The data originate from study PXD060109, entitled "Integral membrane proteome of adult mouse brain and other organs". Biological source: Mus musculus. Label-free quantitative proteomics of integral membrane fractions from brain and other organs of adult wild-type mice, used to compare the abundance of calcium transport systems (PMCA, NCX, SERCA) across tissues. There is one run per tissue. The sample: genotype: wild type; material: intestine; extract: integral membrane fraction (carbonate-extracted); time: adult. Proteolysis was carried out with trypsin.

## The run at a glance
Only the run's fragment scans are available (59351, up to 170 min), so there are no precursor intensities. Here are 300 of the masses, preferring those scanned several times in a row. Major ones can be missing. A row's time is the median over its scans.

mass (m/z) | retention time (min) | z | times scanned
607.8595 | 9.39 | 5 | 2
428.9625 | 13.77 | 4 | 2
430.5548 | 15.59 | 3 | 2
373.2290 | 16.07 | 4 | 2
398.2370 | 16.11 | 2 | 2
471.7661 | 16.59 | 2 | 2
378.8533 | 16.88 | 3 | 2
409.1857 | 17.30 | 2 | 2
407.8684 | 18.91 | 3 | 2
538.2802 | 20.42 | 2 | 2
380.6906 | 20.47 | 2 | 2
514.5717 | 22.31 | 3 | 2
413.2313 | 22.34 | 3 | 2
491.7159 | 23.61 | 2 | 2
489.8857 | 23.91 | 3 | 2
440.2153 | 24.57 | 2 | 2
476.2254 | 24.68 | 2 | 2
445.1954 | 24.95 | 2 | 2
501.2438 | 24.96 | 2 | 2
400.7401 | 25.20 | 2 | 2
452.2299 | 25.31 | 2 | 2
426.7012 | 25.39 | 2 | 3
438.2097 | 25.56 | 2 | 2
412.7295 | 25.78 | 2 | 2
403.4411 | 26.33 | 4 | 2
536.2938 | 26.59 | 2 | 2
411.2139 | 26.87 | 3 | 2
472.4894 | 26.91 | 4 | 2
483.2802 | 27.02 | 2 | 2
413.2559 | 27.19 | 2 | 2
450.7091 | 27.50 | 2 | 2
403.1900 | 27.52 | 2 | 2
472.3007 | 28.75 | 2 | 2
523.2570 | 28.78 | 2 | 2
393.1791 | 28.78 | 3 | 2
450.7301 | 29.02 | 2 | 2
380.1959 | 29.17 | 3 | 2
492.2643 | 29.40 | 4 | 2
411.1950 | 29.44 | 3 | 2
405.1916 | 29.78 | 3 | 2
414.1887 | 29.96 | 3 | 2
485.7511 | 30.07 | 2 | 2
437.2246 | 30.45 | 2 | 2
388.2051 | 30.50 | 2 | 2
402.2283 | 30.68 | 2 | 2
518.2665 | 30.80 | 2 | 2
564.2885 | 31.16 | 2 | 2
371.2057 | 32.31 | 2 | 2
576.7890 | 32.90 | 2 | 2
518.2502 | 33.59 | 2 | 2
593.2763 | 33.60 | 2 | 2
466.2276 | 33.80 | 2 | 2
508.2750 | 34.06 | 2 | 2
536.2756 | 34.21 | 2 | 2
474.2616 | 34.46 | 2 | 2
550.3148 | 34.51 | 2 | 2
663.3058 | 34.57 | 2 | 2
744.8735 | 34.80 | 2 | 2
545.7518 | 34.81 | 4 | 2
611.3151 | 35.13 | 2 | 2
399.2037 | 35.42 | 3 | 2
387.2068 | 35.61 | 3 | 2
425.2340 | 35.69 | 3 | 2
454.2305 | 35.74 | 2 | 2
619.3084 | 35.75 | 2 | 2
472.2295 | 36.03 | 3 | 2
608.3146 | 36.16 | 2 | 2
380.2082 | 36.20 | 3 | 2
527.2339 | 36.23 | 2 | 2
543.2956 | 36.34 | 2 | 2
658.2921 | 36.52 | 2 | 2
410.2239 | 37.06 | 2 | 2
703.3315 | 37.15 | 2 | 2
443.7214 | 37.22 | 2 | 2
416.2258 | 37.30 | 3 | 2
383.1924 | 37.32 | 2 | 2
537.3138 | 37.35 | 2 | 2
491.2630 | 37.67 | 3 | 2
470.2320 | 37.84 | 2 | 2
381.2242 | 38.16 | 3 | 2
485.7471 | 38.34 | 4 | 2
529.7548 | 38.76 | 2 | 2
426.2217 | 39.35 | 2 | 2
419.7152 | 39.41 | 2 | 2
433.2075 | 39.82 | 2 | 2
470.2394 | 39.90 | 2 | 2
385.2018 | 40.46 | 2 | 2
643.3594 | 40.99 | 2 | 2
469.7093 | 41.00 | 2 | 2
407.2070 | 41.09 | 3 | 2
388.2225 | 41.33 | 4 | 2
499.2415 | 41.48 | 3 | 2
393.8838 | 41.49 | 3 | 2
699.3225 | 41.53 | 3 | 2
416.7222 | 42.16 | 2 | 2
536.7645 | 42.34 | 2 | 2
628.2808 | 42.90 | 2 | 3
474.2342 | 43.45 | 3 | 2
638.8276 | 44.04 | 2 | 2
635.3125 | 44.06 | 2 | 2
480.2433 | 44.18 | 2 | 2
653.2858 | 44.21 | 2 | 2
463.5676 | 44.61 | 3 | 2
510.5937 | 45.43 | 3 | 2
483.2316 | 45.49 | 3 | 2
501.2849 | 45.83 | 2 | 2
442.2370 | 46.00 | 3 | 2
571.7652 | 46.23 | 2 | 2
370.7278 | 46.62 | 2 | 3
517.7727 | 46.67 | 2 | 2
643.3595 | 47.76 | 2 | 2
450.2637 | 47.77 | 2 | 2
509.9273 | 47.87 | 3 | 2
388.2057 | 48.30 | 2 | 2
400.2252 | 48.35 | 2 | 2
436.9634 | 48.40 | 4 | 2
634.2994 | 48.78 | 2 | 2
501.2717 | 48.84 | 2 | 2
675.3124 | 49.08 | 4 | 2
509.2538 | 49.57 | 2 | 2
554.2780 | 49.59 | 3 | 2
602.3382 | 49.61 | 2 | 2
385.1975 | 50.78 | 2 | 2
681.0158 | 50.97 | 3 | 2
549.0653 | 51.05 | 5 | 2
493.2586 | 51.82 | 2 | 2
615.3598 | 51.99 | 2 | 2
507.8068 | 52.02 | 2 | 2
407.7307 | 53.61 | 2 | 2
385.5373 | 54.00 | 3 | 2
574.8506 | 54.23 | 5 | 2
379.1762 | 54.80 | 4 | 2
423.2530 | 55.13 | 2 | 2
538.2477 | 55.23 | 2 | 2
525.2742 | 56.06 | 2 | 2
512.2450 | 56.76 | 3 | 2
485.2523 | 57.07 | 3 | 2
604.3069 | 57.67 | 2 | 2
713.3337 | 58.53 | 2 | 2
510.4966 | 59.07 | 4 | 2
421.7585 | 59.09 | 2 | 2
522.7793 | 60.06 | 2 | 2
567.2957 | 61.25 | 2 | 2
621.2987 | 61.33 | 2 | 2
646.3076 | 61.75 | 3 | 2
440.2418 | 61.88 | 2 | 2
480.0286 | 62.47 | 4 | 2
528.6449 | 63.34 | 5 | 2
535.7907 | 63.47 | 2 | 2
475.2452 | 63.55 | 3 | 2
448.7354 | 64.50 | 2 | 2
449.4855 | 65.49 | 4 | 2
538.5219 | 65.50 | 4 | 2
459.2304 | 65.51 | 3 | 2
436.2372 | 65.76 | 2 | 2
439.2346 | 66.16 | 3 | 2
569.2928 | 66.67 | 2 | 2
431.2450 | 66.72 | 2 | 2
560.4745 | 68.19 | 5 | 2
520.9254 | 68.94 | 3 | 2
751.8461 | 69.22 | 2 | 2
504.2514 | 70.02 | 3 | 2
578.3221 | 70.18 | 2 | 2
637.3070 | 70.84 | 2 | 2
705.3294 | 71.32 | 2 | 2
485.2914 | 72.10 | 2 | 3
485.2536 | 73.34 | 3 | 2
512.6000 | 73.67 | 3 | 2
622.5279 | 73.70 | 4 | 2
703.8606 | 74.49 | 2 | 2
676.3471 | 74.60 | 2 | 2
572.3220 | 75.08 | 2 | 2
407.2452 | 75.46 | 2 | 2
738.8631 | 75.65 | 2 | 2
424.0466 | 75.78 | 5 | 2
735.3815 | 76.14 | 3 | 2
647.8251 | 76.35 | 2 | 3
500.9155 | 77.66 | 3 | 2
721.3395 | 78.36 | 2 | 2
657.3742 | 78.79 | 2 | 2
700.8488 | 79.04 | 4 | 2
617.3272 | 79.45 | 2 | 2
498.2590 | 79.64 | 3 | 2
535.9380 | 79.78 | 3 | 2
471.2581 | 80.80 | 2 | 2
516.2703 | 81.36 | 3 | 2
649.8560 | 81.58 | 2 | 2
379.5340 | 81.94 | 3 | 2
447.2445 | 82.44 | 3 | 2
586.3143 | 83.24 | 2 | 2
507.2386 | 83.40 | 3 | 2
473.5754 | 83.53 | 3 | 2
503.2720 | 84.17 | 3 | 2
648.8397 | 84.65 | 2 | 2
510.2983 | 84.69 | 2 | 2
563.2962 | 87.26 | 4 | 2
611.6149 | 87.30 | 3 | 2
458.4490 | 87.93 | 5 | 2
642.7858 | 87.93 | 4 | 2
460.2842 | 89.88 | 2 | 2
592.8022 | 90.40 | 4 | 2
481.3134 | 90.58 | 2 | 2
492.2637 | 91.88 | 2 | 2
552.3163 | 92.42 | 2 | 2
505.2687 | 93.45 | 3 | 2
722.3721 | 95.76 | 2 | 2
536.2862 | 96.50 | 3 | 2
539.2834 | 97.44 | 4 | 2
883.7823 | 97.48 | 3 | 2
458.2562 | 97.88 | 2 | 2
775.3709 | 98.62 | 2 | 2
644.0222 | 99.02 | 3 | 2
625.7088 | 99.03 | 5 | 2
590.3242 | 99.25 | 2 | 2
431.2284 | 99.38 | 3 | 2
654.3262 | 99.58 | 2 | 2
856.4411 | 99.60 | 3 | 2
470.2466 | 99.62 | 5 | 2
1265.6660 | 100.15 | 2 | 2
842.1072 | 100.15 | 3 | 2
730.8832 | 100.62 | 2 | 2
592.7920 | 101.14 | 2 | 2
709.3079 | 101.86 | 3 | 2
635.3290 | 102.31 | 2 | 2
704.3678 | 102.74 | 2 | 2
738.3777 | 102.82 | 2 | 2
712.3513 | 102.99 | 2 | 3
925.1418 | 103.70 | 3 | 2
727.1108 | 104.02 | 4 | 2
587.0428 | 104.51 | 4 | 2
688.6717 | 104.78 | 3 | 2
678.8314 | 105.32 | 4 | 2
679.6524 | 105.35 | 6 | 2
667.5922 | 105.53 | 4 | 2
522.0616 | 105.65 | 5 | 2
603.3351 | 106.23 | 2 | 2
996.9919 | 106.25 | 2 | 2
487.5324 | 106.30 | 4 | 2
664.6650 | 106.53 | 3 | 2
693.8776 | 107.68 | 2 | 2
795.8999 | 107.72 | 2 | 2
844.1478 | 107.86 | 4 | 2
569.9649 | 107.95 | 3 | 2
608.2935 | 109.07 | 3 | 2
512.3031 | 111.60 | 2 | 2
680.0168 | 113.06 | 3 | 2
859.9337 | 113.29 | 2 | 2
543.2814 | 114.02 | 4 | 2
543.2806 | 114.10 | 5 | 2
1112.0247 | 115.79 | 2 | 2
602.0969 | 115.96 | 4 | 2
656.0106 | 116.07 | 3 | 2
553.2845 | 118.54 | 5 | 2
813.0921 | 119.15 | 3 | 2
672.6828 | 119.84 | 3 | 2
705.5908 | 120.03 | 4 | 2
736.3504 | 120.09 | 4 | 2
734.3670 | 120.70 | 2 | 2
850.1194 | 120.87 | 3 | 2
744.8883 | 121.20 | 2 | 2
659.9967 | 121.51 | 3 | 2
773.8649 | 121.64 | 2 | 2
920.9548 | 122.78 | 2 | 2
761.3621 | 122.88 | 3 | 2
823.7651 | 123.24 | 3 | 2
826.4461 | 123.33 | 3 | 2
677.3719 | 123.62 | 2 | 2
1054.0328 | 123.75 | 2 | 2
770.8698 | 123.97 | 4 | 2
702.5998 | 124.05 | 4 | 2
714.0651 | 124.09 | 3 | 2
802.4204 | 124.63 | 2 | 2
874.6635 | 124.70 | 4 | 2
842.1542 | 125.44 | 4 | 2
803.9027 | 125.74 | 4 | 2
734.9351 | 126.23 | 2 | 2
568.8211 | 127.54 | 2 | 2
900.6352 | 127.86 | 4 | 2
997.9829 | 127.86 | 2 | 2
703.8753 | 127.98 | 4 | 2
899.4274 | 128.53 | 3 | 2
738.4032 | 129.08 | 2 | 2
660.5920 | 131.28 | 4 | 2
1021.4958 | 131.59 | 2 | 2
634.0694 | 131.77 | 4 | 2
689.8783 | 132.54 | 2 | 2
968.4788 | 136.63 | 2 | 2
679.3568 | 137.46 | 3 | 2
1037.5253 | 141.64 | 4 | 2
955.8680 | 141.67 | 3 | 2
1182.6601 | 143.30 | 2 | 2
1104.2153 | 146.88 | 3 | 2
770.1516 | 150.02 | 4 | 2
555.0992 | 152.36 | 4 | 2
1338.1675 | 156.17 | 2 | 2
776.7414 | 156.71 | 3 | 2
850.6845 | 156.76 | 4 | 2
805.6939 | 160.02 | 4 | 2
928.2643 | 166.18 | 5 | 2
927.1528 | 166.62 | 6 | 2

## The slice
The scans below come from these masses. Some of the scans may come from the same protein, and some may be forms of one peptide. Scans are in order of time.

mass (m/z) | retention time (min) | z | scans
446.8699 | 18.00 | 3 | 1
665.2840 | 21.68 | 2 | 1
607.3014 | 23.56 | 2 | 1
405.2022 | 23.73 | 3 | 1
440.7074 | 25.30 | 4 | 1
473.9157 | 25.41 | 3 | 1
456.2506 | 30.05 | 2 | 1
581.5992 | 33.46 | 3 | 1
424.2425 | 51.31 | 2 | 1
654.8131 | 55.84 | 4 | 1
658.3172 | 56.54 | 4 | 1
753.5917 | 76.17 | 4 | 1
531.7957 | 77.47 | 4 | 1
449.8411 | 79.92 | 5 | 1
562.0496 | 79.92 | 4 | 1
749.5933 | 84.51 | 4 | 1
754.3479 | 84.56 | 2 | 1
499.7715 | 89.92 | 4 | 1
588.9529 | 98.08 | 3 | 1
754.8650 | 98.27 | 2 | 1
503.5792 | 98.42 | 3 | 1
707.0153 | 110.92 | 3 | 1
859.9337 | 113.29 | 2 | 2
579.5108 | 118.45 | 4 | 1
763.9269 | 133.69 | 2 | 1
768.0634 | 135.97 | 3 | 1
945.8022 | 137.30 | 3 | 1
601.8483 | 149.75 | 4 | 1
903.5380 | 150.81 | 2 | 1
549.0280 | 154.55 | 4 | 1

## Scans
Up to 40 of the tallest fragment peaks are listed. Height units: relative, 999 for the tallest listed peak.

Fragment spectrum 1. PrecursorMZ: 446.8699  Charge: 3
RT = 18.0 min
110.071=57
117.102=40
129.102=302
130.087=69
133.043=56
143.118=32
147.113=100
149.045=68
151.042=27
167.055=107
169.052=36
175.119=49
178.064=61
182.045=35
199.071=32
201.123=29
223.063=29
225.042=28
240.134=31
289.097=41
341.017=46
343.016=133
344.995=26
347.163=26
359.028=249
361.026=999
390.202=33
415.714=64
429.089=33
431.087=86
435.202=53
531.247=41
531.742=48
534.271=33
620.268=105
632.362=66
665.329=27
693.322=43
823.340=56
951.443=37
Annotated peaks: 147.113 [y1 +K]; 435.202 [y3 +C(cam)Q]; 534.271 [y4 +V]; 823.340 [y6 +C(cam)E]; 951.443 [y7 +K]; 620.268 [y9++ +C(cam)Q]; 129.102 [y1-H2O]; 130.087 [y1-NH3]; 531.247 [y8-H2O++]; 531.742 [y8-NH3++]; 133.043 [imm. C(cam)]
Matches:
1) VC(cam)QKC(cam)EVC(cam)QK - 99%
From: Defensin, alpha, 42 (Defa42, D3YX03)

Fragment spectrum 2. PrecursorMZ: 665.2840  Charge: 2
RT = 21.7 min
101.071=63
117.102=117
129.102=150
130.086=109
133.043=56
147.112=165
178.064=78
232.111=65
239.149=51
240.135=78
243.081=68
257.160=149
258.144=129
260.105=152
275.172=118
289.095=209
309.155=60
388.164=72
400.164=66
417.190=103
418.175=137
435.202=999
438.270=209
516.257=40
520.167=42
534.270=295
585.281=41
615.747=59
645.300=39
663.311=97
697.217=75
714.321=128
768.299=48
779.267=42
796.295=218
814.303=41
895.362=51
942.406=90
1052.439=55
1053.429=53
Against scan 1, this peptide measures about 9.03 Da lighter. Shared peaks include scan 1's y1, y3 and y4. Shifted by that mass, divided by the ion's charge: that scan's y6 to 814.303, y7 to 942.406, y9++ to 615.747.
Annotated peaks: 147.112 [y1 +K]; 275.172 [y2 +Q]; 435.202 [y3 +C(cam)]; 534.270 [y4 +V]; 663.311 [y5 +E]; 814.303 [y6 +C(triox)]; 942.406 [y7 +K]; 615.747 [y9++ +C(cam)Q]; 260.105 [b2 +VC(cam)]; 388.164 [b3 +Q]; 516.257 [b4 +K]; 796.295 [b6 +C(triox)E]; 895.362 [b7 +V]; 129.102 [y1-H2O]; 130.086 [y1-NH3]; 257.160 [y2-H2O]; 258.144 [y2-NH3]; 417.190 [y3-H2O]; 418.175 [y3-NH3]; 645.300 [y5-H2O]; 1052.439 [y8-H2O]; 1053.429 [y8-NH3]; 779.267 [b6-NH3]; 232.111 [a2]; 768.299 [a6]; 289.095 [internal C(cam)Q]; 101.071 [imm. Q]; 133.043 [imm. C(cam)]
Matches:
1) VC(cam)QKC(triox)EVC(cam)QK - 90%
From: Defensin, alpha, 42 (Defa42, D3YX03)

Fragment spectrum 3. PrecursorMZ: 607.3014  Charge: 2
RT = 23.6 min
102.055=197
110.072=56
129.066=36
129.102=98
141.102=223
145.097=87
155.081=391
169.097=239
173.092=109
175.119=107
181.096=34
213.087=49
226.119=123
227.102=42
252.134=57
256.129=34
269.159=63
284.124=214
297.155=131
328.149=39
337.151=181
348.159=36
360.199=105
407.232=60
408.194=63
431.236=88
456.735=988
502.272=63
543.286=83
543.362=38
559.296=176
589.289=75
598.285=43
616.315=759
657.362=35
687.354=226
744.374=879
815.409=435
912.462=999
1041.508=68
Annotated peaks: 175.119 [y1 +R]; 360.199 [y3 +GQ]; 431.236 [y4 +A]; 502.272 [y5 +A]; 559.296 [y6 +G]; 616.315 [y7 +G]; 687.354 [y8 +A]; 744.374 [y9 +G]; 815.409 [y10 +A]; 912.462 [y11 +P]; 456.735 [y11++]; 1041.508 [y12 +E]; 173.092 [b2 +AT]; 598.285 [b7]; 155.081 [b2-H2O]; 284.124 [b3-H2O]; 145.097 [a2]; 129.066 [internal AG]; 141.102 [internal PA-CO]; 169.097 [internal PA]; 226.119 [internal PAG]; 227.102 [internal EP]; 297.155 [internal PAGA]; 328.149 [internal TEP]; 102.055 [imm. E]
Matches:
1) ATEPAGAGGAAGQR - 99%
From: Solute carrier family 35 (UDP-N-acetylglucosamine (UDP-GlcNAc) transporter), member 3 (Slc35a3, E9Q3V2)

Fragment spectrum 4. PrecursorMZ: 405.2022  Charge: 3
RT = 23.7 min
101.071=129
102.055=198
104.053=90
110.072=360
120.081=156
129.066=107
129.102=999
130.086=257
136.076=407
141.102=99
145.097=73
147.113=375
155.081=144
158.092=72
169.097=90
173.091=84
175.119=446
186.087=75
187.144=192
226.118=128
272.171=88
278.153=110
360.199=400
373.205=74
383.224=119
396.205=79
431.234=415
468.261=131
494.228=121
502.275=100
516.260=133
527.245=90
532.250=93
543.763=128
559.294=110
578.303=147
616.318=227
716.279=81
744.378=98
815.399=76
The same neutral mass as scan 3, at another charge and at about the same time. Shared peaks include that scan's y1, y3, y4, y5, y6, y7, y9 and y10.
Annotated peaks: 175.119 [y1 +R]; 360.199 [y3 +GQ]; 431.234 [y4 +A]; 502.275 [y5 +A]; 559.294 [y6 +G]; 616.318 [y7 +G]; 744.378 [y9 +GA]; 815.399 [y10 +A]; 173.091 [b2 +AT]; 527.245 [b6]; 158.092 [y1-NH3]; 155.081 [b2-H2O]; 145.097 [a2]; 186.087 [internal GAG]; 226.118 [internal PAG]; 101.071 [imm. Q]; 102.055 [imm. E]
Matches:
1) ATEPAGAGGAAGQR - 99%
From: Solute carrier family 35 (UDP-N-acetylglucosamine (UDP-GlcNAc) transporter), member 3 (Slc35a3, E9Q3V2)

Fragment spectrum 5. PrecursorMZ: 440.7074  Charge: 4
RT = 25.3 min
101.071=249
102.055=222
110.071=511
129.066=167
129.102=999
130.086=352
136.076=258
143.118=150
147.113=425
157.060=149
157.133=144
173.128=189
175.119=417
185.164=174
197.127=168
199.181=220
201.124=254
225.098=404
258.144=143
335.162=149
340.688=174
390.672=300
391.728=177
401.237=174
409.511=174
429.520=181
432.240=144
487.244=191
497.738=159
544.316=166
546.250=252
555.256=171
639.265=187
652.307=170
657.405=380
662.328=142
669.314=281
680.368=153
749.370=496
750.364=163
Annotated peaks: 147.113 [y1 +K]; 662.328 [y5]; 749.370 [y6 +S]; 129.102 [y1-H2O]; 130.086 [y1-NH3]; 258.144 [y2-H2O]; 487.244 [y8-NH3++]; 101.071 [imm. Q]; 102.055 [imm. E]; 110.071 [imm. H]
Matches:
1) SNGHTSADQLSEEKEK - 60%
From: Ras-related protein Rab-27A (Rab27a, Q9ERI2), if the peptide is right

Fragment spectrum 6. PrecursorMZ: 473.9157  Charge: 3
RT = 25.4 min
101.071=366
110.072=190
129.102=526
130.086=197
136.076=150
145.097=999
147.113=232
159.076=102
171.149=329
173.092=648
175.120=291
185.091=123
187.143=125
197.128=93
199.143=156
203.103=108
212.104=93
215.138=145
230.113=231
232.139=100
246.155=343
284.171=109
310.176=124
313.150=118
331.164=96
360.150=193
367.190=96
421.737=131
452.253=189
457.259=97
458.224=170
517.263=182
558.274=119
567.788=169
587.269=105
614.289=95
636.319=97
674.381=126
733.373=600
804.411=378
Annotated peaks: 147.113 [y1 +K]; 284.171 [y2 +H]; 636.319 [y5 +NTH]; 733.373 [y6 +P]; 367.190 [y6++]; 804.411 [y7 +A]; 517.263 [y9++ +TQ]; 567.788 [y10++ +T]; 173.092 [b2 +TA]; 129.102 [y1-H2O]; 130.086 [y1-NH3]; 458.224 [y8-NH3++]; 145.097 [a2]; 185.091 [internal TT-H2O]; 187.143 [internal IT-CO]; 197.128 [internal IT-H2O]; 203.103 [internal TT]; 212.104 [internal PN]; 215.138 [internal IT]; 230.113 [internal TQ]; 313.150 [internal PNT]; 331.164 [internal TTQ]; 587.269 [internal PNTHH]; 101.071 [imm. Q]; 110.072 [imm. H]
Matches:
1) TAITTQAPNTHHK - 99%
From: Defensin, alpha, 42 (Defa42, D3YX03)

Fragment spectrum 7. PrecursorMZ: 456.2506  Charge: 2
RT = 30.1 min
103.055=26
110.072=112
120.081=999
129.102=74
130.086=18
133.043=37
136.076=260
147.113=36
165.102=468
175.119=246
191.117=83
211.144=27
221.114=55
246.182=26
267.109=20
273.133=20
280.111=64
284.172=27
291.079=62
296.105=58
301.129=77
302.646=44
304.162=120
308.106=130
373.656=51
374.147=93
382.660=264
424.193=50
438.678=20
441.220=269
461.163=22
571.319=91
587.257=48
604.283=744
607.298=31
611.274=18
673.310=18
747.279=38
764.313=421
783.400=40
Annotated peaks: 175.119 [y1 +R]; 571.319 [y5]; 783.400 [y7 +PD]
Matches:
1) KPDPLADR - 90%
From: Solute carrier family 35 (UDP-N-acetylglucosamine (UDP-GlcNAc) transporter), member 3 (Slc35a3, E9Q3V2)

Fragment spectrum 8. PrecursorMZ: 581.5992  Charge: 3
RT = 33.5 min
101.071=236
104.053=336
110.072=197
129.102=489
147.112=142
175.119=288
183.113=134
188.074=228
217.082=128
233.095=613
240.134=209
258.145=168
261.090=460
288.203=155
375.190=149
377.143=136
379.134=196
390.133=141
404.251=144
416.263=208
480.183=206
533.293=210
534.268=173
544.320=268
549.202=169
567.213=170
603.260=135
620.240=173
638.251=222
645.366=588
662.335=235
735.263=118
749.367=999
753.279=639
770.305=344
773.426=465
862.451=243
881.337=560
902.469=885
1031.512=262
Annotated peaks: 147.112 [y1 +K]; 404.251 [y3 +KE]; 533.293 [y4 +E]; 662.335 [y5 +E]; 749.367 [y6 +S]; 375.190 [y6++]; 862.451 [y7 +L]; 379.134 [b4]; 480.183 [b5 +T]; 567.213 [b6 +S]; 638.251 [b7 +A]; 753.279 [b8 +D]; 377.143 [b8++]; 881.337 [b9 +Q]; 129.102 [y1-H2O]; 258.145 [y2-H2O]; 549.202 [b6-H2O]; 620.240 [b7-H2O]; 735.263 [b8-H2O]; 217.082 [internal SE]; 101.071 [imm. Q]; 110.072 [imm. H]
Matches:
1) SN(-nh3)GHTSADQLSEEKEK - 70%
From: Ras-related protein Rab-27A (Rab27a, Q9ERI2), if the peptide is right

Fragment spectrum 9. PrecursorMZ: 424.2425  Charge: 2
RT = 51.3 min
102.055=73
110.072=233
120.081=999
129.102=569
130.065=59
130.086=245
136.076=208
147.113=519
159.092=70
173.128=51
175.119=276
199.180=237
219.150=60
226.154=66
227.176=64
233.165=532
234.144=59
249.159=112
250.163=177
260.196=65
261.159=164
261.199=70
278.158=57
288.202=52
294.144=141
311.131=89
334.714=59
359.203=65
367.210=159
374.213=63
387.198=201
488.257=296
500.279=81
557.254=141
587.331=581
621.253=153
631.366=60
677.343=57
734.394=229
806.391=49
Annotated peaks: 175.119 [y1 +R]; 374.213 [y3 +AQ]; 488.257 [y4 +N]; 734.394 [y6 +FV]; 261.159 [b2 +LF]; 233.165 [a2]; 120.081 [imm. F]
Matches:
1) LFVNAQR - 85%
From: Rab3 GTPase-activating protein catalytic subunit (Rab3gap1, Q80UJ7)
Probably mixed in: RTELFLKEHDHLR (4+), giving 288.202 [y2]; 387.198 [b3]; 500.279 [b4]; 677.343 [y5]; 806.391 [y6]

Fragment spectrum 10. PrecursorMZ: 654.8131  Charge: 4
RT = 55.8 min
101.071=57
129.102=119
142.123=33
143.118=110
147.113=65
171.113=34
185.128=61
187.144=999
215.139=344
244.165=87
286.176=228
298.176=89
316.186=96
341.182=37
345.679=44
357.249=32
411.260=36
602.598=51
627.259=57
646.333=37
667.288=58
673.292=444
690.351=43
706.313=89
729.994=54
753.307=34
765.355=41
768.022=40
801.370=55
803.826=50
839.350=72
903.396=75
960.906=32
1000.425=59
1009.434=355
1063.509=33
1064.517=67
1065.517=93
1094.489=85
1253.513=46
Annotated peaks: 147.113 [y1 +K]; 690.351 [y6]; 345.679 [y6++]; 1253.513 [y12]; 627.259 [y12++]; 753.307 [y14++ +HD]; 803.826 [y15++ +T]; 839.350 [y16++ +A]; 903.396 [y17++ +K]; 602.598 [y17+++]; 960.906 [y18++ +D]; 1009.434 [y19++ +P]; 673.292 [y19+++]; 706.313 [y20+++ +V]; 1094.489 [y21++ +A]; 729.994 [y21+++]; 801.370 [y23+++ +TI]; 215.139 [b2 +TI]; 316.186 [b3 +T]; 129.102 [y1-H2O]; 1000.425 [y19-H2O++]; 298.176 [b3-H2O]; 411.260 [b4-H2O]; 187.144 [a2]; 143.118 [internal AV-CO]; 171.113 [internal AV]; 185.128 [internal IA]; 286.176 [internal TIA]; 341.182 [internal PDK]
Matches:
1) TITIAVPDKATHDGSSC(cam)GDDRNSAK - 99%
From: Lysosome-associated membrane glycoprotein 2 (Lamp2, P17047)

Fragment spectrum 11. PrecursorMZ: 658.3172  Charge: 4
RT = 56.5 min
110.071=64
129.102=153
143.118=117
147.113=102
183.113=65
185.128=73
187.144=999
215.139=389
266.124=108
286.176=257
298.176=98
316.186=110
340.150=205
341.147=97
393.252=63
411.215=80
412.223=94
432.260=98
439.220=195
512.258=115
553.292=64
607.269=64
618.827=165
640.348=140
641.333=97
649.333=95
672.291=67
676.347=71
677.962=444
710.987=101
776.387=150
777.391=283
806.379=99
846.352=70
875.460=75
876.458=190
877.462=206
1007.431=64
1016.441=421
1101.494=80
Annotated peaks: 147.113 [y1 +K]; 846.352 [y16++]; 607.269 [y17+++ +K]; 1016.441 [y19++ +PD]; 677.962 [y19+++]; 710.987 [y20+++ +V]; 1101.494 [y21++ +A]; 215.139 [b2 +TI]; 316.186 [b3 +T]; 129.102 [y1-H2O]; 1007.431 [y19-H2O++]; 298.176 [b3-H2O]; 187.144 [a2]; 185.128 [internal IA]; 286.176 [internal TIA]; 110.071 [imm. H]
Matches:
1) TITIAVPDKATHDGSSC(pam)GDDRNSAK - 30%
From: Lysosome-associated membrane glycoprotein 2 (Lamp2, P17047), if the peptide is right

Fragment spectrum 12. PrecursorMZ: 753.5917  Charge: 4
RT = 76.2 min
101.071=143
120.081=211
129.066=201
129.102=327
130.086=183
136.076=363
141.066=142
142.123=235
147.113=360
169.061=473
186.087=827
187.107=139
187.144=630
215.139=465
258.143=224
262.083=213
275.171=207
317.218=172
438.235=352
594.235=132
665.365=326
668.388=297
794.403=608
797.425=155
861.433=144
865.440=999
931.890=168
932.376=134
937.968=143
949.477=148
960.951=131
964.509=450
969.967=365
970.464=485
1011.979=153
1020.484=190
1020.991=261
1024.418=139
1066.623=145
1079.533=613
Annotated peaks: 147.113 [y1 +K]; 275.171 [y2 +Q]; 438.235 [y3 +Y]; 665.365 [y5 +NL]; 794.403 [y6 +E]; 865.440 [y7 +A]; 964.509 [y8 +V]; 1079.533 [y9 +D]; 186.087 [b2 +GQ]; 594.235 [b5 +M(ox)NF]; 1024.418 [b18++]; 129.102 [y1-H2O]; 130.086 [y1-NH3]; 258.143 [y2-NH3]; 169.061 [b2-NH3]; 262.083 [internal M(ox)N]; 101.071 [imm. Q]; 120.081 [imm. F]; 136.076 [imm. Y]
Matches:
1) GQM(ox)NFNADSSQHKDENIDVAENLYQK - 90%
From: Glycoprotein-N-acetylgalactosamine 3-beta-galactosyltransferase 1 (C1galt1, Q9JJ06)

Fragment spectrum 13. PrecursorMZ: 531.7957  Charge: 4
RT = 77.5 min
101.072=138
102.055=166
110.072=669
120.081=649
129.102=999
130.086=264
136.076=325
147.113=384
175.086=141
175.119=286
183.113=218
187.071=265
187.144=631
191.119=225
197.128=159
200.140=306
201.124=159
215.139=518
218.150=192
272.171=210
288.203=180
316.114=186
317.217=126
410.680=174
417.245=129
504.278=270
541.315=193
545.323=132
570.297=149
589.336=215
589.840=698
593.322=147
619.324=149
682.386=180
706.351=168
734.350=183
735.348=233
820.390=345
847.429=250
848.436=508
Annotated peaks: 147.113 [y1 +K]; 218.150 [y2 +A]; 317.217 [y3 +V]; 545.323 [y5 +EV]; 682.386 [y6 +H]; 593.322 [y16+++]; 200.140 [b2 +KA]; 570.297 [b15+++]; 129.102 [y1-H2O]; 130.086 [y1-NH3]; 201.124 [y2-NH3]; 183.113 [b2-NH3]; 101.072 [imm. Q]; 102.055 [imm. E]; 110.072 [imm. H]; 120.081 [imm. F]
Matches:
1) KAFPTVFHSSLVQHEVVAK - 90%
From: N-fatty-acyl-amino acid synthase/hydrolase PM20D1 (Pm20d1, Q8C165)

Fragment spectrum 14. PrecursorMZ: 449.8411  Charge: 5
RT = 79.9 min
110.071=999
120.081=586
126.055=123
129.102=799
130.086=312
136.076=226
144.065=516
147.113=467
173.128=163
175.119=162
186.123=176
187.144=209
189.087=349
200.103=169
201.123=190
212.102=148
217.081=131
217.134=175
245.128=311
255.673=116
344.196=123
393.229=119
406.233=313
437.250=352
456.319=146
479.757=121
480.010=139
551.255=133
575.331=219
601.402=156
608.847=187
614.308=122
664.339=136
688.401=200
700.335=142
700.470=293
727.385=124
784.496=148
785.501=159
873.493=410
Annotated peaks: 147.113 [y1 +K]; 187.144 [y3++ +LI]; 255.673 [y4++ +H]; 873.493 [y7 +PEH]; 437.250 [y7++]; 608.847 [y10++ +PFV]; 406.233 [y10+++]; 217.081 [b2 +DT]; 129.102 [y1-H2O]; 130.086 [y1-NH3]; 189.087 [a2]; 186.123 [internal GK]; 217.134 [internal PF-CO]; 245.128 [internal PF]; 344.196 [internal PFV]; 614.308 [internal PEHHL]; 727.385 [internal PEHHLI]; 110.071 [imm. H]; 120.081 [imm. F]
Matches:
1) DTIGKETFHPFVPEHHLIK - 90%
From: Glycoprotein-N-acetylgalactosamine 3-beta-galactosyltransferase 1 (C1galt1, Q9JJ06)

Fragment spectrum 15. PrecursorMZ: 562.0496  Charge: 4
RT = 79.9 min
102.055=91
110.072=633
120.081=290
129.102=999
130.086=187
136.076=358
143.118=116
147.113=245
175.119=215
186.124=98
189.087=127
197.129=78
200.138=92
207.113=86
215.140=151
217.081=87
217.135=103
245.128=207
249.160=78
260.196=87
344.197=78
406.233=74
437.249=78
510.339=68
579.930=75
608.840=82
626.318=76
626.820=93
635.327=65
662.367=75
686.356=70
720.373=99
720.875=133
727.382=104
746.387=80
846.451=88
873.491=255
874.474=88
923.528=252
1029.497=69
Same neutral mass as scan 14, in a different charge state and at about the same time. The peaks in common include that scan's b2, y1, y7, y7++, y10++ and y10+++.
Annotated peaks: 147.113 [y1 +K]; 260.196 [y2 +I]; 510.339 [y4 +HL]; 873.491 [y7 +PEH]; 437.249 [y7++]; 608.840 [y10++ +PFV]; 406.233 [y10+++]; 217.081 [b2 +DT]; 1029.497 [b9]; 129.102 [y1-H2O]; 130.086 [y1-NH3]; 626.318 [b6-H2O]; 189.087 [a2]; 344.197 [internal PFV]; 727.382 [internal PEHHLI]; 102.055 [imm. E]; 110.072 [imm. H]; 120.081 [imm. F]
Matches:
1) DTIGKETFHPFVPEHHLIK - 90%
From: Glycoprotein-N-acetylgalactosamine 3-beta-galactosyltransferase 1 (C1galt1, Q9JJ06)

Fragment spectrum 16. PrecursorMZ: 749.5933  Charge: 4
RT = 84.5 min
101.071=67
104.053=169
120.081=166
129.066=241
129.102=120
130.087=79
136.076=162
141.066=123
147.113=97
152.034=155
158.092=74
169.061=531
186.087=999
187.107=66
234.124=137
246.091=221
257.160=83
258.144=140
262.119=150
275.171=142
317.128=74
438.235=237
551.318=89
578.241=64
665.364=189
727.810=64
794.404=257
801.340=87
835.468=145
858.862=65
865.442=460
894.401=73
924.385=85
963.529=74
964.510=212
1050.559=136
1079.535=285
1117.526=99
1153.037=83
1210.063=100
Relative to scan 12, this peptide measures about 15.99 Da lighter. Shared peaks include that scan's y1, y2, y3, y5, y6, y7, y8 and y9. Moved by the same mass: that scan's b5 to 578.241.
Annotated peaks: 147.113 [y1 +K]; 275.171 [y2 +Q]; 438.235 [y3 +Y]; 551.318 [y4 +L]; 665.364 [y5 +N]; 794.404 [y6 +E]; 865.442 [y7 +A]; 964.510 [y8 +V]; 1079.535 [y9 +D]; 186.087 [b2 +GQ]; 317.128 [b3 +M]; 578.241 [b5 +NF]; 129.102 [y1-H2O]; 130.087 [y1-NH3]; 257.160 [y2-H2O]; 258.144 [y2-NH3]; 169.061 [b2-NH3]; 158.092 [a2]; 234.124 [internal NF-CO]; 246.091 [internal MN]; 262.119 [internal NF]; 101.071 [imm. Q]; 104.053 [imm. M]; 120.081 [imm. F]; 136.076 [imm. Y]
Matches:
1) GQMNFNADSSQHKDENIDVAENLYQK - 90%
From: Glycoprotein-N-acetylgalactosamine 3-beta-galactosyltransferase 1 (C1galt1, Q9JJ06)

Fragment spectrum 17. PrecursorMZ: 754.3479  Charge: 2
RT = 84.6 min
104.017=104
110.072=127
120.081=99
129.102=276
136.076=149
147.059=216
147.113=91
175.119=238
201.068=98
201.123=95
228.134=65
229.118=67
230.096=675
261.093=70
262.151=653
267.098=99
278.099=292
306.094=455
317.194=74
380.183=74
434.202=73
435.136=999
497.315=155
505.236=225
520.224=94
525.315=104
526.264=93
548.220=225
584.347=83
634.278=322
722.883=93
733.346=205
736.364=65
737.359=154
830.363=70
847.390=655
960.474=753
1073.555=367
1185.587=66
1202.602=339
Annotated peaks: 175.119 [y1 +R]; 262.151 [y2 +S]; 434.202 [y4 +GD]; 505.236 [y5 +A]; 634.278 [y6 +E]; 733.346 [y7 +V]; 847.390 [y8 +N]; 960.474 [y9 +I]; 1073.555 [y10 +I]; 1202.602 [y11 +E]; 306.094 [b2 +C(pam)M]; 435.136 [b3 +E]; 548.220 [b4 +I]; 830.363 [y8-NH3]; 147.059 [a1]; 278.099 [a2]; 520.224 [a4]; 201.123 [internal VE-CO]; 228.134 [internal IN]; 229.118 [internal VE]
Matches:
1) C(pam)MEIINVEAGDSR - 75%
From: Glycoprotein-N-acetylgalactosamine 3-beta-galactosyltransferase 1 (C1galt1, Q9JJ06), if the peptide is right

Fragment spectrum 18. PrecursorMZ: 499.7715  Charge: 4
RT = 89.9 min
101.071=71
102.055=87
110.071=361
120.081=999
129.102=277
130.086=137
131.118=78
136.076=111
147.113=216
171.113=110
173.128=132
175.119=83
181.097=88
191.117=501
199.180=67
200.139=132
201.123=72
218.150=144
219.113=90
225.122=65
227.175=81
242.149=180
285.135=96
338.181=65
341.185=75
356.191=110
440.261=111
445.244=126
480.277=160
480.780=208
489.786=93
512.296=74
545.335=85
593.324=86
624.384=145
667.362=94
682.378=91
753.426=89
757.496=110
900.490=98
Compared with scan 13, the neutral mass is about 128.10 Da lighter. The peaks in common include scan 13's y1, y2, y5, y6 and y16+++.
Annotated peaks: 147.113 [y1 +K]; 218.150 [y2 +A]; 545.335 [y5 +EVV]; 682.378 [y6 +H]; 667.362 [y12++]; 445.244 [y12+++]; 593.324 [y16+++]; 219.113 [b2 +AF]; 129.102 [y1-H2O]; 130.086 [y1-NH3]; 200.139 [y2-H2O]; 201.123 [y2-NH3]; 191.117 [a2]; 171.113 [internal VA]; 285.135 [internal FH]; 101.071 [imm. Q]; 102.055 [imm. E]; 110.071 [imm. H]; 120.081 [imm. F]
Matches:
1) AFPTVFHSSLVQHEVVAK - 90%
From: N-fatty-acyl-amino acid synthase/hydrolase PM20D1 (Pm20d1, Q8C165)
Probably mixed in: IQNIQFEAIVGHK (3+), giving 242.149 [b2]; 356.191 [b3]; 440.261 [y4]; 624.384 [y6]; 753.426 [y7]; 900.490 [y8]

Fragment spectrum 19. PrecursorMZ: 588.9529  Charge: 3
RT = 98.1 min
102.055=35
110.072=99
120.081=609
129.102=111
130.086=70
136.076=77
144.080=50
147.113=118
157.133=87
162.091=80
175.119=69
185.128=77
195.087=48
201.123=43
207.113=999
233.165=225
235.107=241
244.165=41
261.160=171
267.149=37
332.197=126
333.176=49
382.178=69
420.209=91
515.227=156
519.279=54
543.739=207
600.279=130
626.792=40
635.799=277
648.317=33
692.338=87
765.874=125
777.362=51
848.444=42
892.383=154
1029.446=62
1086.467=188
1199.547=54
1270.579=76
Annotated peaks: 147.113 [y1 +K]; 333.176 [y3 +GE]; 420.209 [y4 +S]; 519.279 [y5 +V]; 648.317 [y6 +E]; 777.362 [y7 +E]; 892.383 [y8 +D]; 1029.446 [y9 +H]; 515.227 [y9++]; 1086.467 [y10 +G]; 543.739 [y10++]; 1199.547 [y11 +L]; 600.279 [y11++]; 1270.579 [y12 +A]; 635.799 [y12++]; 692.338 [y13++ +I]; 765.874 [y14++ +F]; 235.107 [b2 +SF]; 382.178 [b3 +F]; 129.102 [y1-H2O]; 130.086 [y1-NH3]; 626.792 [y12-H2O++]; 207.113 [a2]; 157.133 [internal IA-CO]; 185.128 [internal IA]; 195.087 [internal GH]; 233.165 [internal FI-CO]; 261.160 [internal FI]; 332.197 [internal FIA]; 102.055 [imm. E]; 110.072 [imm. H]; 120.081 [imm. F]
Matches:
1) SFFIALGHDEEVSGEK - 99%
From: N-fatty-acyl-amino acid synthase/hydrolase PM20D1 (Pm20d1, Q8C165)

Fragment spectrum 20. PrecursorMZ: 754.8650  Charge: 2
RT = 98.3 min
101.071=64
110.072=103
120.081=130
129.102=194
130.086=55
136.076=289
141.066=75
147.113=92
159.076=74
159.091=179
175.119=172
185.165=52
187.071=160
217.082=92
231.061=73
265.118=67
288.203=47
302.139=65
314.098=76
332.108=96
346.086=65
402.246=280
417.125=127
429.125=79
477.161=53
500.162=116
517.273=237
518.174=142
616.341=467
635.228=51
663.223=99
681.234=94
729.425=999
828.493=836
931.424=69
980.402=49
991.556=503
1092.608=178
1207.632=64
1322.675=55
Annotated peaks: 175.119 [y1 +R]; 288.203 [y2 +L]; 402.246 [y3 +N]; 517.273 [y4 +D]; 616.341 [y5 +V]; 729.425 [y6 +I]; 828.493 [y7 +V]; 991.556 [y8 +Y]; 1092.608 [y9 +T]; 1207.632 [y10 +D]; 187.071 [b2 +AD]; 417.125 [b4 +DD]; 518.174 [b5 +T]; 681.234 [b6 +Y]; 500.162 [b5-H2O]; 663.223 [b6-H2O]; 159.076 [a2]; 217.082 [internal DT]; 231.061 [internal DD]; 265.118 [internal TY]; 314.098 [internal DDT-H2O]; 332.108 [internal DDT]; 346.086 [internal DDD]; 136.076 [imm. Y]
Matches:
1) ADDDTYVIVDNLR - 99%
From: Glycoprotein-N-acetylgalactosamine 3-beta-galactosyltransferase 1 (C1galt1, Q9JJ06)

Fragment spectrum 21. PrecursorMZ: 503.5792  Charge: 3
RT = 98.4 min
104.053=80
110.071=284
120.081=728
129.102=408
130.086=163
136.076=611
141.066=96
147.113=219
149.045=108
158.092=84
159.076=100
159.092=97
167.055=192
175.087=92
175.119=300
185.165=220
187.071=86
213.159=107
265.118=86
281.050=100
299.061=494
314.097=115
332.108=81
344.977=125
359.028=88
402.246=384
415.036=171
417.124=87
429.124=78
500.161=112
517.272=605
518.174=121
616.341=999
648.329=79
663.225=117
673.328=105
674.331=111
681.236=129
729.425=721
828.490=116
Same neutral mass as scan 20, in a different charge state and at about the same time. The peaks in common include that scan's b5, b6, y1, y3, y4, y5, y6 and y7.
Annotated peaks: 175.119 [y1 +R]; 402.246 [y3 +NL]; 517.272 [y4 +D]; 616.341 [y5 +V]; 729.425 [y6 +I]; 828.490 [y7 +V]; 187.071 [b2 +AD]; 417.124 [b4 +DD]; 518.174 [b5 +T]; 681.236 [b6 +Y]; 158.092 [y1-NH3]; 500.161 [b5-H2O]; 663.225 [b6-H2O]; 159.076 [a2]; 185.165 [internal VI-CO]; 213.159 [internal VI]; 265.118 [internal TY]; 314.097 [internal DDT-H2O]; 332.108 [internal DDT]; 136.076 [imm. Y]
Matches:
1) ADDDTYVIVDNLR - 99%
From: Glycoprotein-N-acetylgalactosamine 3-beta-galactosyltransferase 1 (C1galt1, Q9JJ06)

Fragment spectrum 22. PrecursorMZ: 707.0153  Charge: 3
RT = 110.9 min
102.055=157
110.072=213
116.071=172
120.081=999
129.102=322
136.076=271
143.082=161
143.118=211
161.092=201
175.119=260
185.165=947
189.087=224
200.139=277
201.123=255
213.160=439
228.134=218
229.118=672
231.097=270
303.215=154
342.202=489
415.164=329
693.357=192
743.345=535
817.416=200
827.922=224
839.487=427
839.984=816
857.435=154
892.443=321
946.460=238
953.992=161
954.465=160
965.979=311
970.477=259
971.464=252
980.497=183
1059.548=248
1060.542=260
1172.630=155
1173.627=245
Annotated peaks: 827.922 [y15++]; 892.443 [y16++ +E]; 965.979 [y17++ +F]; 189.087 [b2 +ST]; 129.102 [y1-H2O]; 201.123 [y4-NH3++]; 161.092 [a2]; 102.055 [imm. E]; 110.072 [imm. H]; 120.081 [imm. F]
Matches:
1) STFEEEGREVADITHALSK - 60%
From: Rab3 GTPase-activating protein catalytic subunit (Rab3gap1, Q80UJ7), if the peptide is right
Probably mixed in: IVEAFGTEVLLENGDIDRK (3+), giving 213.160 [b2]; 303.215 [y2]; 342.202 [b3]; 817.416 [y7]; 946.460 [y8]; 1059.548 [y9]; 1172.630 [y10]

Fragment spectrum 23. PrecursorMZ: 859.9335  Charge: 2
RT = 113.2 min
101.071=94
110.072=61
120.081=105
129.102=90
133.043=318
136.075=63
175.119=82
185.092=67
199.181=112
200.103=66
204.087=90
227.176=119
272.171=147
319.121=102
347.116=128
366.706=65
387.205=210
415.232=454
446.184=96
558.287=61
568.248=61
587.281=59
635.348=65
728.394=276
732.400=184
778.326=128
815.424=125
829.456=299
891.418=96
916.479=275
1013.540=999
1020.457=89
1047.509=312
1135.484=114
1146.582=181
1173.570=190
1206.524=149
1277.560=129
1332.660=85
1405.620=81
Annotated peaks: 728.394 [y6]; 815.424 [y7 +S]; 916.479 [y8 +T]; 1047.509 [y9 +M]; 1146.582 [y10 +V]; 1332.660 [y11 +W]; 227.176 [b2 +IL]; 387.205 [b3 +C(cam)]; 129.102 [y1-H2O]; 199.181 [a2]; 446.184 [internal C(cam)WV]; 101.071 [imm. Q]; 133.043 [imm. C(cam)]
Matches:
1) ILC(cam)WVMTSPQNLEK - 99%
From: Glycoprotein-N-acetylgalactosamine 3-beta-galactosyltransferase 1 (C1galt1, Q9JJ06)

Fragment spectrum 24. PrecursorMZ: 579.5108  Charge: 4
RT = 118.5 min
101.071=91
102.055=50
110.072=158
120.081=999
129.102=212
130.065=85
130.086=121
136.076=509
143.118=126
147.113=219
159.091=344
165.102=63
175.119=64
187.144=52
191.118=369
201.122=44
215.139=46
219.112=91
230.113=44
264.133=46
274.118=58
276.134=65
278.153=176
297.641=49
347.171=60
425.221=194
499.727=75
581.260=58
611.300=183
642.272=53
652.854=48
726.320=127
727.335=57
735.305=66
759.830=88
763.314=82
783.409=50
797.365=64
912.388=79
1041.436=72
Annotated peaks: 147.113 [y1 +K]; 278.153 [y2 +M]; 425.221 [y3 +F]; 611.300 [y4 +W]; 797.365 [y6 +AD]; 912.388 [y7 +D]; 1041.436 [y8 +E]; 219.112 [b2 +AF]; 347.171 [b3 +Q]; 499.727 [b8++]; 581.260 [b9++ +Y]; 759.830 [b12++ +LED]; 129.102 [y1-H2O]; 130.086 [y1-NH3]; 297.641 [y4-NH3++]; 191.118 [a2]; 276.134 [internal FQ]; 101.071 [imm. Q]; 102.055 [imm. E]; 110.072 [imm. H]; 120.081 [imm. F]; 136.076 [imm. Y]; 159.091 [imm. W]
Matches:
1) AFQYVHDHYLEDADWFMK - 99%
From: Glycoprotein-N-acetylgalactosamine 3-beta-galactosyltransferase 1 (C1galt1, Q9JJ06)

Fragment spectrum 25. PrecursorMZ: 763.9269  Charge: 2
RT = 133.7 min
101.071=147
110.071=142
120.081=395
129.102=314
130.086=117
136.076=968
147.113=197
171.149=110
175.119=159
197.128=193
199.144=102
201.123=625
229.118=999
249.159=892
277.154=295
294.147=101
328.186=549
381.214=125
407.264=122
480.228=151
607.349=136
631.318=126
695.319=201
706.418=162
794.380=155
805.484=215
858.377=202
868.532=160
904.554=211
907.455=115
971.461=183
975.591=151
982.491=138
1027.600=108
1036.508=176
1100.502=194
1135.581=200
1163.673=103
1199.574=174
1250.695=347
Annotated peaks: 147.113 [y1 +K]; 407.264 [y3 +FL]; 607.349 [y5 +AE]; 706.418 [y6 +V]; 805.484 [y7 +V]; 904.554 [y8 +V]; 975.591 [y9 +A]; 1163.673 [y11 +ST]; 1250.695 [y12 +S]; 277.154 [b2 +YL]; 129.102 [y1-H2O]; 130.086 [y1-NH3]; 249.159 [a2]; 171.149 [internal VV-CO]; 199.144 [internal VV]; 201.123 [internal LS]; 120.081 [imm. F]; 136.076 [imm. Y]
Matches:
1) YLSSTAVVVAEFLK - 99%
From: Solute carrier family 35 (UDP-N-acetylglucosamine (UDP-GlcNAc) transporter), member 3 (Slc35a3, E9Q3V2)
Probably mixed in: DLVVELYSQWM(ox)K (2+), giving 229.118 [b2]; 294.147 [y2]; 328.186 [b3]; 480.228 [y3]; 695.319 [y5]; 1199.574 [y9]

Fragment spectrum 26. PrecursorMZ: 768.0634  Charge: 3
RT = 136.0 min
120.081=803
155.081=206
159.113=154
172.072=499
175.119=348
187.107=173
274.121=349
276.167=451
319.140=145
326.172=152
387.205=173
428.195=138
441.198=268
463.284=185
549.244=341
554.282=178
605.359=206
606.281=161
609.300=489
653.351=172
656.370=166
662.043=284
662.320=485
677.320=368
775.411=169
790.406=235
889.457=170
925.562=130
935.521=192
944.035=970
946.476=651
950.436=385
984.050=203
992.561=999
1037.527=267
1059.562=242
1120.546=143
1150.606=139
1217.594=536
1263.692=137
Annotated peaks: 175.119 [y1 +R]; 276.167 [y2 +T]; 606.281 [y5 +NTD]; 677.320 [y6 +A]; 790.406 [y7 +I]; 950.436 [y8 +C(cam)]; 1120.546 [y10 +GI]; 1217.594 [y11 +P]; 609.300 [y11++]; 187.107 [b2 +SV]; 159.113 [a2]; 326.172 [internal PEV]; 387.205 [internal IC(cam)I]; 428.195 [internal PGIC(cam)]; 441.198 [internal PEVD]; 554.282 [internal PEVDI]; 653.351 [internal PEVDIV]; 120.081 [imm. F]
Matches:
1) SVFPEVDIVVPGIC(cam)IANTDTR - 90%
From: N-fatty-acyl-amino acid synthase/hydrolase PM20D1 (Pm20d1, Q8C165)
Probably mixed in: GNFPPGPRPLPLLGNLLQMDR (3+), giving 172.072 [b2]; 319.140 [b3]; 549.244 [y4]; 775.411 [y6]; 889.457 [y7]; 946.476 [y8]; 1059.562 [y9]

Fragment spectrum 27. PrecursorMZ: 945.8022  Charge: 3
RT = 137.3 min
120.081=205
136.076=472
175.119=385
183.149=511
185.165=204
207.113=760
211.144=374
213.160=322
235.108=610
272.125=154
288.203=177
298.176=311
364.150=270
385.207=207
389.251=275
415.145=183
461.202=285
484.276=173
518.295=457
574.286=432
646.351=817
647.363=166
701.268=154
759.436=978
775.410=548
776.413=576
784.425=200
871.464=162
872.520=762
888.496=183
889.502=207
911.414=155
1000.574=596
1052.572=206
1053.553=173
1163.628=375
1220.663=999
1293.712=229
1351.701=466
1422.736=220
Annotated peaks: 175.119 [y1 +R]; 288.203 [y2 +I]; 389.251 [y3 +T]; 518.295 [y4 +E]; 646.351 [y5 +Q]; 759.436 [y6 +L]; 872.520 [y7 +L]; 1000.574 [y8 +Q]; 1220.663 [y10 +GY]; 1351.701 [y11 +M]; 1422.736 [y12 +A]; 235.108 [b2 +SF]; 364.150 [b3 +E]; 461.202 [b4 +P]; 574.286 [b5 +L]; 784.425 [b7 +PI]; 871.464 [b8 +S]; 207.113 [a2]; 183.149 [internal PL-CO]; 211.144 [internal PL]; 272.125 [internal SPS]; 298.176 [internal PIS]; 385.207 [internal ISPS]; 415.145 [internal PSDD]; 484.276 [internal LLQE]; 120.081 [imm. F]; 136.076 [imm. Y]
Matches:
1) SFEPLPISPSDDQAMGYQLLQETIR - 99%
From: N-fatty-acyl-amino acid synthase/hydrolase PM20D1 (Pm20d1, Q8C165)

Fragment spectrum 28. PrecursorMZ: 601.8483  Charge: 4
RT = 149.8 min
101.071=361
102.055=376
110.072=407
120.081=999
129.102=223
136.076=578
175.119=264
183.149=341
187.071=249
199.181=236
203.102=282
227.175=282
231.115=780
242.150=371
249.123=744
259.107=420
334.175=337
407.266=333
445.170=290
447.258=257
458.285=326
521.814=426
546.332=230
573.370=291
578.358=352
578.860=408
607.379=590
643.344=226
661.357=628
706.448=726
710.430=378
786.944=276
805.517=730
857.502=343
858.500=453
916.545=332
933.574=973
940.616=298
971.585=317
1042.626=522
Annotated peaks: 175.119 [y1 +R]; 940.616 [y8]; 242.150 [b3 +GAL]; 101.071 [a2]; 102.055 [imm. E]; 110.072 [imm. H]
Matches:
1) GALDNKNSVMAILHALELLLIR - 60%
From: N-fatty-acyl-amino acid synthase/hydrolase PM20D1 (Pm20d1, Q8C165), if the peptide is right

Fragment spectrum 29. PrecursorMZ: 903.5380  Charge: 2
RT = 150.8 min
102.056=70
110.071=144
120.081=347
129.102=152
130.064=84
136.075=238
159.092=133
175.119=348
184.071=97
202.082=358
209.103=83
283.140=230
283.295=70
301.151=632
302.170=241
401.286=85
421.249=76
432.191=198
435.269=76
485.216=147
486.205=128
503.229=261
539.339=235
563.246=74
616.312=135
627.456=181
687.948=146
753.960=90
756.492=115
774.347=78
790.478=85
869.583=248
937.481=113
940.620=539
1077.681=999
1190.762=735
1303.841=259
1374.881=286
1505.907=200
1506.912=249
Annotated peaks: 175.119 [y1 +R]; 401.286 [y3 +LI]; 627.456 [y5 +LL]; 756.492 [y6 +E]; 869.583 [y7 +L]; 940.620 [y8 +A]; 1077.681 [y9 +H]; 539.339 [y9++]; 1190.762 [y10 +L]; 1303.841 [y11 +I]; 1374.881 [y12 +A]; 687.948 [y12++]; 1505.907 [y13 +M]; 202.082 [b2 +NS]; 301.151 [b3 +V]; 432.191 [b4 +M]; 503.229 [b5 +A]; 616.312 [b6 +I]; 937.481 [b9 +LHA]; 184.071 [b2-H2O]; 283.140 [b3-H2O]; 485.216 [b5-H2O]; 486.205 [b5-NH3]; 209.103 [internal HA]; 435.269 [internal AILH]; 102.056 [imm. E]; 110.071 [imm. H]; 1506.912 [y13 M+1]
Matches:
1) NSVMAILHALELLLIR - 99%
From: N-fatty-acyl-amino acid synthase/hydrolase PM20D1 (Pm20d1, Q8C165)

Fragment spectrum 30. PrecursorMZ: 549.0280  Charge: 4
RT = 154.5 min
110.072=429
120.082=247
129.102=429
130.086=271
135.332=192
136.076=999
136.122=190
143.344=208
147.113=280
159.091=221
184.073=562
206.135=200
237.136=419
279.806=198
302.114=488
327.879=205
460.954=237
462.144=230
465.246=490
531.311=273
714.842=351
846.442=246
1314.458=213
Annotated peaks: no ion series assigned
Matches: no reliable match

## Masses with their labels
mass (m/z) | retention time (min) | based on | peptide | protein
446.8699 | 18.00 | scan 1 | VC(cam)QKC(cam)EVC(cam)QK | Defa42
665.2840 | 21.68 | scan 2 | VC(cam)QKC(triox)EVC(cam)QK | Defa42
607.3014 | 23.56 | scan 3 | ATEPAGAGGAAGQR | Slc35a3
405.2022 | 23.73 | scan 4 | ATEPAGAGGAAGQR | Slc35a3
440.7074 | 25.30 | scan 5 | SNGHTSADQLSEEKEK (uncertain) | Rab27a, if the peptide is right
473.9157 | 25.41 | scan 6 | TAITTQAPNTHHK | Defa42
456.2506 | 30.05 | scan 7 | KPDPLADR | Slc35a3
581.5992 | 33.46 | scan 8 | SN(-nh3)GHTSADQLSEEKEK (uncertain) | Rab27a, if the peptide is right
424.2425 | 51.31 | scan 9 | LFVNAQR | Rab3gap1
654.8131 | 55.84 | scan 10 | TITIAVPDKATHDGSSC(cam)GDDRNSAK | Lamp2
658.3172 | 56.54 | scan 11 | TITIAVPDKATHDGSSC(pam)GDDRNSAK (only a guess) | Lamp2, if the peptide is right
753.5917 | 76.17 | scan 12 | GQM(ox)NFNADSSQHKDENIDVAENLYQK | C1galt1
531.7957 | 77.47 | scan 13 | KAFPTVFHSSLVQHEVVAK | Pm20d1
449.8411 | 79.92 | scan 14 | DTIGKETFHPFVPEHHLIK | C1galt1
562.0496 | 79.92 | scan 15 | DTIGKETFHPFVPEHHLIK | C1galt1
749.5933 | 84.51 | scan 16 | GQMNFNADSSQHKDENIDVAENLYQK | C1galt1
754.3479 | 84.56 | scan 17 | C(pam)MEIINVEAGDSR (uncertain) | C1galt1, if the peptide is right
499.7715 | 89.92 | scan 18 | AFPTVFHSSLVQHEVVAK | Pm20d1
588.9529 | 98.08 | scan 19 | SFFIALGHDEEVSGEK | Pm20d1
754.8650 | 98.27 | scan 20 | ADDDTYVIVDNLR | C1galt1
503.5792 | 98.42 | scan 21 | ADDDTYVIVDNLR | C1galt1
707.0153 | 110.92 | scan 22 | STFEEEGREVADITHALSK (uncertain) | Rab3gap1, if the peptide is right
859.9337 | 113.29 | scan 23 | ILC(cam)WVMTSPQNLEK | C1galt1
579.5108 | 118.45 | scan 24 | AFQYVHDHYLEDADWFMK | C1galt1
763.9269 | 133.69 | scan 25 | YLSSTAVVVAEFLK | Slc35a3
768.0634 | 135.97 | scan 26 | SVFPEVDIVVPGIC(cam)IANTDTR | Pm20d1
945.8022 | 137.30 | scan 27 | SFEPLPISPSDDQAMGYQLLQETIR | Pm20d1
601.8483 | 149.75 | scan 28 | GALDNKNSVMAILHALELLLIR (uncertain) | Pm20d1, if the peptide is right
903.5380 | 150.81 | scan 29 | NSVMAILHALELLLIR | Pm20d1
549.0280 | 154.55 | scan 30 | no label | -

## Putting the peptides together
- Scans 1, 2 and 6: 2 peptides of Defensin, alpha, 42 (Defa42, D3YX03). These scans cover residues 70-79 and 102-114 of its 116 residues.
- Scans 3, 4, 7 and 25: 3 peptides of Solute carrier family 35 (UDP-N-acetylglucosamine (UDP-GlcNAc) transporter), member 3 (Slc35a3, E9Q3V2). These scans cover residues 67-74, 90-103 and 177-190 of its 202 residues.
- Scans 12, 14, 15, 16, 20, 21, 23 and 24: 5 peptides of Glycoprotein-N-acetylgalactosamine 3-beta-galactosyltransferase 1 (C1galt1, Q9JJ06). These scans cover residues 61-86, 89-102, 150-180 and 259-277 of its 363 residues. Scan 17 may belong here too.
- Scans 13, 18, 19, 26, 27 and 29: 6 peptides of N-fatty-acyl-amino acid synthase/hydrolase PM20D1 (Pm20d1, Q8C165). These scans cover residues 85-103, 160-175, 182-197 and 394-439 of its 503 residues. Scan 28 may belong here too.